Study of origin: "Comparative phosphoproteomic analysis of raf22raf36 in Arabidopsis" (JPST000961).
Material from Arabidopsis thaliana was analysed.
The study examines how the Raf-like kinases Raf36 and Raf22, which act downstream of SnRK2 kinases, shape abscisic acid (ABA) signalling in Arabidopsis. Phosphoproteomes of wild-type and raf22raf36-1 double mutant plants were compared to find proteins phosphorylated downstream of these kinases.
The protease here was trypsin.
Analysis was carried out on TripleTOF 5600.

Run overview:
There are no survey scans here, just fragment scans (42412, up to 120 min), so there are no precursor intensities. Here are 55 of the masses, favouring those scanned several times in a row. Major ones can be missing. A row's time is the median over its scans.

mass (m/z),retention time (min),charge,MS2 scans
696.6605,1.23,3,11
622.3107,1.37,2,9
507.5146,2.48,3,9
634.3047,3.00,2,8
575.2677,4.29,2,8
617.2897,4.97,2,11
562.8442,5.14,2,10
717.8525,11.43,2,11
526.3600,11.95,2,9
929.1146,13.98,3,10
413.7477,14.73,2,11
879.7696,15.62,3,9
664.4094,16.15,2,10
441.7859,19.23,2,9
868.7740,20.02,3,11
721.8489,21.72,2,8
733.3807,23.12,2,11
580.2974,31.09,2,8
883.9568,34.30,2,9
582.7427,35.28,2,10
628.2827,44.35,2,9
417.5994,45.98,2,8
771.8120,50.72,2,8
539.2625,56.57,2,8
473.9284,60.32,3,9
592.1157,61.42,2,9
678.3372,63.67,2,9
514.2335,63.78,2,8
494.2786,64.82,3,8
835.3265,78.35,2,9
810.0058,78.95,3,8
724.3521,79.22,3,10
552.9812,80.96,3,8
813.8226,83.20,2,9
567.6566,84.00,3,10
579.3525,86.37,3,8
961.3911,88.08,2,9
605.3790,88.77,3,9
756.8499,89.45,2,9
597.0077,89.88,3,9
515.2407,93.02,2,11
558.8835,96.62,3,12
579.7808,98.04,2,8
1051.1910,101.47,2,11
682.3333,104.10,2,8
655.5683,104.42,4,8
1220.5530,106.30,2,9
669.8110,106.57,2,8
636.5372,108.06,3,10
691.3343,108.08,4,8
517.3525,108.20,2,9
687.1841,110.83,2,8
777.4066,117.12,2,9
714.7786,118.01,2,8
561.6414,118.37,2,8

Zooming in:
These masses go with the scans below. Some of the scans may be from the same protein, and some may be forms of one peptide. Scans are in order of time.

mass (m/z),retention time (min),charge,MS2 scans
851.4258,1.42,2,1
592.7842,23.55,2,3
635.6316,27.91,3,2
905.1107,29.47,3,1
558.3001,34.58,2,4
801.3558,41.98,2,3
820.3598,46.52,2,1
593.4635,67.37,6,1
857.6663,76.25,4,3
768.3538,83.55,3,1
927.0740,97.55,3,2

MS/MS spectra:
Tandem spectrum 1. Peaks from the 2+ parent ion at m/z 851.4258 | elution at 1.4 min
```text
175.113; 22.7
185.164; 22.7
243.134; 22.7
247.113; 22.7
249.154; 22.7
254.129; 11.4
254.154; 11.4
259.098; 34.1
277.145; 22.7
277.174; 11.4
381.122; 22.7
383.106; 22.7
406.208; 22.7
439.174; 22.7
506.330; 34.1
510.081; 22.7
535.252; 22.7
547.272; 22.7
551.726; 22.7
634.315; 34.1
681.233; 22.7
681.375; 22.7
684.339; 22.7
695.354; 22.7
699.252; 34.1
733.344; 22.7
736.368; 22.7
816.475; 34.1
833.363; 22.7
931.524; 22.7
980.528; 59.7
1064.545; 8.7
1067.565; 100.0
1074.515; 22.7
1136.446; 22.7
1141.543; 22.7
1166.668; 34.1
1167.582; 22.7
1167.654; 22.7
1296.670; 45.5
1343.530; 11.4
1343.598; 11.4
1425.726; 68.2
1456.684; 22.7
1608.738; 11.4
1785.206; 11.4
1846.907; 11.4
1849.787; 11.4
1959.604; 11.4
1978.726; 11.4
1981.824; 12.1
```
Explained peaks: none
Assignment: unassigned

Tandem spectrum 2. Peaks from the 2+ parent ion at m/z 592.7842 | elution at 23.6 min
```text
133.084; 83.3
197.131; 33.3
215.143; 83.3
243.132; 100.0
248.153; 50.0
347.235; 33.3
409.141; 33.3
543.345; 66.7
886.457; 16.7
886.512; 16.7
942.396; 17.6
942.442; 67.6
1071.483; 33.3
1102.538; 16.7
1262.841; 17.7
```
Explained peaks: 248.15 y2 +TK, 347.24 y3 +V, 543.35 y5 +PV, 942.44 y8 +MTS[Phospho], 1071.48 y9 +E, 243.13 b2 +IE, 215.14 a2, 197.13 internal PV
Assignment: IEMTS[Phospho]PVVTK
Chance of being right: 0.80
Could also be: IEMT[Phospho]SPVVTK [0.20]

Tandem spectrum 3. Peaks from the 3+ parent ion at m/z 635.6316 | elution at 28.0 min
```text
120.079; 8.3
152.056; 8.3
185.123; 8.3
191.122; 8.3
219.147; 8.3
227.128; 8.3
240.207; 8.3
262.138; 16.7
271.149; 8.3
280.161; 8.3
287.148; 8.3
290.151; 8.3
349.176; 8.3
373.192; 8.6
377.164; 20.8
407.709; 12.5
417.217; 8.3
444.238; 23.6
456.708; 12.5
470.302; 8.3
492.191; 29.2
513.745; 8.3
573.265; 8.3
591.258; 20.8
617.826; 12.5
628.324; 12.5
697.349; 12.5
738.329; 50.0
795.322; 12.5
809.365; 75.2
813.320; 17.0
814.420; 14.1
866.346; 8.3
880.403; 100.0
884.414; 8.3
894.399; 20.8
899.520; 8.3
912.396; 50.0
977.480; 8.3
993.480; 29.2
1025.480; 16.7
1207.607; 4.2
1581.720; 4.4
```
Explained peaks: 262.14 y2 +DK, 377.16 y3 +D, 492.19 y4 +D, 591.26 y5 +V, 738.33 y6 +F, 809.37 y7 +A, 880.40 y8 +A, 993.48 y9 +L, 813.32 b7, 912.40 b8 +V, 456.71 b8++, 1025.48 b9 +L, 287.15 b2-NH3, 373.19 b3-H3PO4, 444.24 b4-H3PO4, 271.15 b5-H3PO4++, 628.32 b6-H3PO4, 795.32 b7-H2O, 814.42 b8-H3PO4, 407.71 b8-H3PO4++, 290.15 internal AAF, 120.08 Imm-F
Assignment: FRS[Phospho]APSSVLAAFVDDDK
Chance of being right: 0.95

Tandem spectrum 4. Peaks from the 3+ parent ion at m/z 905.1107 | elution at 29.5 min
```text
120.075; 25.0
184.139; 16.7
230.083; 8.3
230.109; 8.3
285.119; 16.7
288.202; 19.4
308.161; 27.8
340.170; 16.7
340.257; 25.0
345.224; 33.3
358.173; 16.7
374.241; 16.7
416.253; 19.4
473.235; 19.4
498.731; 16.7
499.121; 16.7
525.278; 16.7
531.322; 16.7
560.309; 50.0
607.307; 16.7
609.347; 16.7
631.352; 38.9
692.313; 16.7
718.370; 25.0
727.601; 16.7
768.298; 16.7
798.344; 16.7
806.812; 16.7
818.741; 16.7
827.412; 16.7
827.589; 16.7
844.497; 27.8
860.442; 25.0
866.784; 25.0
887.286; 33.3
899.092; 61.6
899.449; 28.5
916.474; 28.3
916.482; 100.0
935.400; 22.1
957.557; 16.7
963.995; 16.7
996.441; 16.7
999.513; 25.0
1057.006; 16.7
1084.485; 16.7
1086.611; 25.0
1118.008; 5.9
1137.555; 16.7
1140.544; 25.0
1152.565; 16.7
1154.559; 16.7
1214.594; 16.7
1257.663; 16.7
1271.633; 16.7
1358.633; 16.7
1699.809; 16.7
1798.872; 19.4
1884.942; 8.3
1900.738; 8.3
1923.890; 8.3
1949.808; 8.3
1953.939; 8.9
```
Explained peaks: 288.20 y2 +IR, 345.22 y3 +G, 416.25 y4 +A, 560.31 y6 +GS, 631.35 y7 +A, 718.37 y8 +S, 916.48 y10 +PT, 1154.56 y12 +GT[Phospho], 935.40 y20++, 1057.01 y23++ +ATA, 340.26 b3 +LIL, 844.50 b9, 957.56 b10 +L, 1086.61 b11 +E, 1257.66 b13 +GN, 999.51 y11-H3PO4, 1214.59 y14-H3PO4, 1271.63 y15-H3PO4, 1358.63 y16-H3PO4, 1923.89 y21-NH3, 1699.81 b19-H3PO4, 899.09 parent-H2O+++, 899.45 parent-NH3+++, 230.11 internal GAT, 374.24 internal ILF
Assignment: LILFGGATALEGNSGGTGT[Phospho]PTSAGSAGIR
Chance of being right: 0.80
Could also be: LILFGGATALEGNSGGTGTPT[Phospho]SAGSAGIR [0.10]; LILFGGATALEGNSGGTGTPTS[Phospho]AGSAGIR [0.05]

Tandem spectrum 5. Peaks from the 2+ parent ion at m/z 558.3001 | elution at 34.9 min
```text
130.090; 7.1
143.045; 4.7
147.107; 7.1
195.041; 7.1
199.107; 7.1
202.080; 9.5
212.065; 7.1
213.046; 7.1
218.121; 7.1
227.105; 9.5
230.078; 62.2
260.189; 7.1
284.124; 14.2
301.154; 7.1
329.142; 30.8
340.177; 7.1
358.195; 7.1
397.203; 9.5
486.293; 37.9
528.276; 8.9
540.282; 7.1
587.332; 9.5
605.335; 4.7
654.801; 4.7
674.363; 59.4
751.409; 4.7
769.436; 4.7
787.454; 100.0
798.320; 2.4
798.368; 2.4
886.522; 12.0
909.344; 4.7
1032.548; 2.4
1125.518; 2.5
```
Explained peaks: 147.11 y1 +K, 260.19 y2 +I, 486.29 y4 +PE, 587.33 y5 +T, 674.36 y6 +S, 787.45 y7 +I, 886.52 y8 +V, 230.08 b2 +DN, 329.14 b3 +V, 130.09 y1-NH3, 769.44 y7-H2O, 212.07 b2-H2O, 213.05 b2-NH3, 202.08 a2, 301.15 a3, 199.11 internal TP, 227.11 internal PE, 340.18 internal PEI
Assignment: DNVISTPEIK
Chance of being right: 0.99

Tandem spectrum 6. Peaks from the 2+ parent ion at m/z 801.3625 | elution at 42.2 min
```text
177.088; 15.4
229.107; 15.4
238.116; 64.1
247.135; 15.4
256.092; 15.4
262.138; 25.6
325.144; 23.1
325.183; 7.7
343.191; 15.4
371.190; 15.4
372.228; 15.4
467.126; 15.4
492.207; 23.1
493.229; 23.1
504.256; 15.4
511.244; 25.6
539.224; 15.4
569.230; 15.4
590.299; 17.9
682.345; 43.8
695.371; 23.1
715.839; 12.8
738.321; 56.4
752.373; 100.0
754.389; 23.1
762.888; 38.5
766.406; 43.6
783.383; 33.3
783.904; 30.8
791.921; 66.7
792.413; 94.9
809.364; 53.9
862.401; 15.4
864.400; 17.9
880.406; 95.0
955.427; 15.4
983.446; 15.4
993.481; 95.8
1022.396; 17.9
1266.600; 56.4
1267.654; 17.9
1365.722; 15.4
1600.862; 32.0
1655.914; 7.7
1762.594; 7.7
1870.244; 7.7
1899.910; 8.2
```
Compared with scan 3, the neutral mass is about 303.16 Da lighter. Shared peaks include that scan's y2, y6, y7, y8 and y9.
Explained peaks: 262.14 y2 +DK, 492.21 y4 +DD, 738.32 y6 +FV, 809.36 y7 +A, 880.41 y8 +A, 993.48 y9 +L, 590.30 y11++ +SV, 1266.60 y12 +S, 682.35 y13++ +P, 864.40 b9, 862.40 y8-H2O, 238.12 b3-H3PO4, 325.14 b4-H3PO4, 511.24 b6-H3PO4, 695.37 b8-H3PO4, 766.41 b9-H3PO4, 752.37 parent-H3PO4++, 371.19 internal PSSV
Assignment: S[Phospho]APSSVLAAFVDDDK
Chance of being right: 0.98

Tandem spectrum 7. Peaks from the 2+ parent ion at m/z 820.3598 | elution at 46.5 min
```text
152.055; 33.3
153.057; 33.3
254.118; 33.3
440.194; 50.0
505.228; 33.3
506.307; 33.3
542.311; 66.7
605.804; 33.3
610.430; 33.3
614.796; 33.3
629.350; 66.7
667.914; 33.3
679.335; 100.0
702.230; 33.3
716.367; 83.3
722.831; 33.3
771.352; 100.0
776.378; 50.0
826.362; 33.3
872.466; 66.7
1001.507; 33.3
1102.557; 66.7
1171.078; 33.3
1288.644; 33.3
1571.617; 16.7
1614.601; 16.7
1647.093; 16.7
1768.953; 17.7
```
Explained peaks: 542.31 y5, 629.35 y6 +S, 716.37 y7 +S, 872.47 y9 +GV, 1001.51 y10 +E, 1102.56 y11 +T, 1288.64 y12 +W, 679.34 y13-H2O++, 254.12 b3-H3PO4, 440.19 b4-H3PO4
Assignment: S[Phospho]PSWTEGVSSPAAQR
Chance of being right: 0.75
Could also be: SPS[Phospho]WTEGVSSPAAQR [0.25]

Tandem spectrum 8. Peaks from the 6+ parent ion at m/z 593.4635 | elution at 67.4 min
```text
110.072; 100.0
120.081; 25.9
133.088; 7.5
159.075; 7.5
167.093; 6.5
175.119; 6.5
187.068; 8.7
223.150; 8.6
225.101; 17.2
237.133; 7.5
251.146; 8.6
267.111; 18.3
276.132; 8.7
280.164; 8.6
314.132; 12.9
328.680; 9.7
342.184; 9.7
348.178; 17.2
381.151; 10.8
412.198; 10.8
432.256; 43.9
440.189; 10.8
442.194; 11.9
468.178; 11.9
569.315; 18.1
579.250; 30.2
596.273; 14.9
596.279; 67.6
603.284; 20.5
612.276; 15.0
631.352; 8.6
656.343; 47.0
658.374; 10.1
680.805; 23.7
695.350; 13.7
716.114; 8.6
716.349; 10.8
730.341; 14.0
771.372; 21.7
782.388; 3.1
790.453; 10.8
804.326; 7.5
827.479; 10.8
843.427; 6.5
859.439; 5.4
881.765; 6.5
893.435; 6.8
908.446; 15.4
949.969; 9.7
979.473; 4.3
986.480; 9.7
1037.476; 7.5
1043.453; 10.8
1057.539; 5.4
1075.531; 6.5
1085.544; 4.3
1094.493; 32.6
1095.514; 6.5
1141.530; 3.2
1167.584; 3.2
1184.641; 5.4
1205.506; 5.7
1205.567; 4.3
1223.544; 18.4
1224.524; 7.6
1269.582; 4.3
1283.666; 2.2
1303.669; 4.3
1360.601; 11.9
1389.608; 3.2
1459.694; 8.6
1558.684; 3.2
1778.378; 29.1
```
Explained peaks: 175.12 y1 +R, 432.26 y4 +GSI, 569.32 y5 +H, 656.34 y6 +S, 328.68 y6++, 771.37 y7 +D, 908.45 y8 +H, 1037.48 y9 +E, 1094.49 y10 +G, 1223.54 y11 +E, 612.28 y11++, 1360.60 y12 +H, 680.81 y12++, 730.34 y13++ +V, 1075.53 y19++, 843.43 y23+++, 881.77 y24+++ +D, 596.28 b5, 695.35 b6 +V, 348.18 b6++, 949.97 b17++, 442.19 b4-NH3, 579.25 b5-NH3, 1778.38 parent++, 159.08 internal AD-CO, 187.07 internal AD, 225.10 internal SH, 237.13 internal HV, 251.15 internal HI, 267.11 internal HE, 342.18 internal QNV, 381.15 internal ENH, 468.18 internal SENH, 110.07 Imm-H, 120.08 Imm-F, 1095.51 y10 isotope
Assignment: KSENHVFADAIGHHIQNVVVHEGEHDSHGSIR
Chance of being right: 0.90

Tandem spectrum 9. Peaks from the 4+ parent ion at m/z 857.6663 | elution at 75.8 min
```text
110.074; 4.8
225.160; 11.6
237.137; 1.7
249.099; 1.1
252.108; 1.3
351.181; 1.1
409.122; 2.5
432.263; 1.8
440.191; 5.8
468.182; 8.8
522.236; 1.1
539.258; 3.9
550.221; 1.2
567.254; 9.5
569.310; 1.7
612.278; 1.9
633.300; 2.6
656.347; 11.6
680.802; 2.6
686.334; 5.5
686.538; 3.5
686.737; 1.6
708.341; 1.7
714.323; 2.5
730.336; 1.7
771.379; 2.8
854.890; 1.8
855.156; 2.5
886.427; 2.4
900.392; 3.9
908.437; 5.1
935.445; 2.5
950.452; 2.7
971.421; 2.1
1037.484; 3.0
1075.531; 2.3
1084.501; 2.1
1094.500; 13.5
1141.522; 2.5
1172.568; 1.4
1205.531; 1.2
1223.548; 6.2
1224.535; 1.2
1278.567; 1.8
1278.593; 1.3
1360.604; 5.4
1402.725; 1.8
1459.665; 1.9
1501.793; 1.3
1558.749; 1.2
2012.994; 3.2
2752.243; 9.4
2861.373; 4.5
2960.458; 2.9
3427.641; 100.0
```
Compared with scan 8, this peptide measures about 128.10 Da lighter. Recurring here: scan 8's y9, y10, y11, y11++, y12, y12++, y13++ and y19++. Moved by the same mass: that scan's b5 to 468.18 (b4 here), b6 to 567.25 (b5 here).
Explained peaks: 432.26 y4, 569.31 y5 +H, 656.35 y6 +S, 771.38 y7 +D, 908.44 y8 +H, 1037.48 y9 +E, 1094.50 y10 +G, 1223.55 y11 +E, 612.28 y11++, 1360.60 y12 +H, 680.80 y12++, 1459.67 y13 +V, 730.34 y13++, 1558.75 y14 +V, 886.43 y16++ +NV, 950.45 y17++ +Q, 2012.99 y18 +I, 1075.53 y19++ +H, 1172.57 y21++ +GH, 2861.37 y26, 2960.46 y27 +V, 468.18 b4, 567.25 b5 +V, 714.32 b6 +F, 900.39 b8 +AD, 971.42 b9 +A, 1084.50 b10 +I, 1141.52 b11 +G, 1278.59 b12 +H, 708.34 b13++ +H, 935.45 b17++, 1205.53 y11-H2O, 550.22 b5-NH3, 440.19 a4, 539.26 a5, 686.33 a6, 3427.64 parent, 237.14 internal HV, 252.11 internal NH, 351.18 internal NHV, 110.07 Imm-H, 1224.54 y11 isotope
Assignment: SENHVFADAIGHHIQNVVVHEGEHDSHGSIR
Chance of being right: 0.99

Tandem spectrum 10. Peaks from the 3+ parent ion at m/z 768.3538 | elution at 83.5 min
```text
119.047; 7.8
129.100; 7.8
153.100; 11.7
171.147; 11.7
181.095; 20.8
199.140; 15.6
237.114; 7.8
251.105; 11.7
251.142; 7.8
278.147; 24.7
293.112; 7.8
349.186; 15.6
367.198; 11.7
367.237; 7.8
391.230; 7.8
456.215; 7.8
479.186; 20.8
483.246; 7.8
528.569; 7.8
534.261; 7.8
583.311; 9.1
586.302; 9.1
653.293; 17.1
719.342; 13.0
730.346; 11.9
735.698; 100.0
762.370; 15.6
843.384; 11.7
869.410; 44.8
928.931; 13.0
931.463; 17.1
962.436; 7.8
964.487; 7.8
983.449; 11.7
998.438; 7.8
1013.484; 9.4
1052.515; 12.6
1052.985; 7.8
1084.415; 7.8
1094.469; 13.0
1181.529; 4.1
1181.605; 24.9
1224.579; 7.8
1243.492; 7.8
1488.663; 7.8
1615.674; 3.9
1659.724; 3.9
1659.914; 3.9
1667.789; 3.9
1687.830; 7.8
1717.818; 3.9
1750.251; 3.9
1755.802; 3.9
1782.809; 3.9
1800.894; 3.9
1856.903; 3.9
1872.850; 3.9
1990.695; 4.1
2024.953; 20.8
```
Explained peaks: 278.15 y2 +MK, 391.23 y3 +L, 869.41 y7, 983.45 y8 +N, 1488.66 y12, 1755.80 y15 +PGI, 1856.90 y16 +T, 928.93 y16++, 964.49 y17++ +A, 2024.95 y18 +P, 1013.48 b18++, 129.10 y1-H2O, 483.25 y8-H2O++, 1094.47 y9-NH3, 1052.52 y19-H2O++, 1052.99 y19-NH3++, 181.10 b2-H3PO4, 349.19 b4-H3PO4, 931.46 b10-H3PO4, 843.38 b16-H3PO4++, 735.70 parent-H3PO4+++, 762.37 parent-H2O+++, 367.20 internal PPAT, 479.19 internal PDHE
Assignment: T[Phospho]PPATPGIVDYQNPDHELMK
Chance of being right: 0.98

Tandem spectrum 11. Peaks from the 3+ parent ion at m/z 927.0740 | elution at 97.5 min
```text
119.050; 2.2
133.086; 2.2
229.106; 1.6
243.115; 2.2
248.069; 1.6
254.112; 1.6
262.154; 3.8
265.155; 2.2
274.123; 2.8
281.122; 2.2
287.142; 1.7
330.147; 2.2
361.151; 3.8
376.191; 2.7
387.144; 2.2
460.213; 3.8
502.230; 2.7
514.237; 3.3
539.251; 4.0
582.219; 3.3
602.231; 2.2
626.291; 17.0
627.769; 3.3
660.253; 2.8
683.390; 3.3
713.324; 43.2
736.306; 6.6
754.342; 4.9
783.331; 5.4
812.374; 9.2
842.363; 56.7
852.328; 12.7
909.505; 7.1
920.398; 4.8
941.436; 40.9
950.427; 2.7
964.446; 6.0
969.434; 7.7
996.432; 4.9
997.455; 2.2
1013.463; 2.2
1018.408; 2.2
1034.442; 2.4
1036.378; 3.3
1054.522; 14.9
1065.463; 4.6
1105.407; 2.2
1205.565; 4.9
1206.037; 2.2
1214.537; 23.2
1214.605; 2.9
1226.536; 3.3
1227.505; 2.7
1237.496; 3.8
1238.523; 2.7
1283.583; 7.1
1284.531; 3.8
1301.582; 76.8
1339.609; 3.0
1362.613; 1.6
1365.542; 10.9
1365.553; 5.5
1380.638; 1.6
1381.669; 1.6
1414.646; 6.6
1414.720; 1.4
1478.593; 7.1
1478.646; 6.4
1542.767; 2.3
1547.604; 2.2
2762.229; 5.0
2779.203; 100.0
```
Explained peaks: 262.15 y2 +SR, 376.19 y3 +N, 539.25 y4 +Y, 626.29 y5 +S, 713.32 y6 +S, 842.36 y7 +E, 941.44 y8 +V, 1054.52 y9 +L, 1214.54 y10 +C[Carbamidomethyl], 1301.58 y11 +S, 1414.65 y12 +I, 1542.77 y13 +Q, 964.45 y17++, 1205.57 y21++, 1339.61 y23++ +TS[Phospho], 852.33 b7, 1036.38 b9 +PS, 1237.50 b11 +SN, 1365.54 b12 +Q, 1478.65 b13 +I, 783.33 b14++ +S, 969.43 b17++ +C[Carbamidomethyl]LV, 1283.58 y11-H2O, 1284.53 y11-NH3, 1013.46 y18-NH3++, 754.34 b7-H3PO4, 1018.41 b9-H2O, 1105.41 b10-H2O, 1380.64 b13-H3PO4, 1547.60 b14-H2O, 2779.20 parent, 248.07 internal SC[Carbamidomethyl], 274.12 internal C[Carbamidomethyl]L, 330.15 internal SNQ, 361.15 internal ISC[Carbamidomethyl], 502.23 internal C[Carbamidomethyl]LVE
Assignment: TTS[Phospho]PNRDPSSNQISC[Carbamidomethyl]LVESSYNSR
Chance of being right: 0.70
Could also be: TT[Phospho]SPNRDPSSNQISC[Carbamidomethyl]LVESSYNSR [0.20]; T[Phospho]TSPNRDPSSNQISC[Carbamidomethyl]LVESSYNSR [0.10]

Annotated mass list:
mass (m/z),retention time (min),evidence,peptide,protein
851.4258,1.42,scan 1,unknown,-
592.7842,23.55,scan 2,IEMTS[Phospho]PVVTK (site uncertain),SOUL-1
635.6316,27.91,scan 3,FRS[Phospho]APSSVLAAFVDDDK,BHLH130
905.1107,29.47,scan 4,LILFGGATALEGNSGGTGT[Phospho]PTSAGSAGIR (site uncertain),BSL3
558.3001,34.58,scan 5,DNVISTPEIK,BCAT3 (or a close relative)
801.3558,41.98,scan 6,S[Phospho]APSSVLAAFVDDDK,BHLH130
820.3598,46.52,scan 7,S[Phospho]PSWTEGVSSPAAQR (site uncertain),SIS8
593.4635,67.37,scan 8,KSENHVFADAIGHHIQNVVVHEGEHDSHGSIR,AT4G23670 protein (Q9SUR0)
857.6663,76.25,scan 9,SENHVFADAIGHHIQNVVVHEGEHDSHGSIR,AT4G23670 protein (Q9SUR0)
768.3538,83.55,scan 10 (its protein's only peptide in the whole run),T[Phospho]PPATPGIVDYQNPDHELMK,TPR3 (rests on one peptide)
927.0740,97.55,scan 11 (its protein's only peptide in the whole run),TTS[Phospho]PNRDPSSNQISC[Carbamidomethyl]LVESSYNSR (site uncertain),Uncharacterized protein (A0A654FD35) (rests on one peptide)

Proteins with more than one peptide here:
- Scans 3 and 6: 2 peptides of Transcription factor bHLH130 (BHLH130, Q66GR3). These scans cover residues 20-36 of its 359 residues.
- Scans 8 and 9: 2 peptides of AT4G23670 protein (At4g23670, Q9SUR0). These scans cover residues 25-56 of its 151 residues.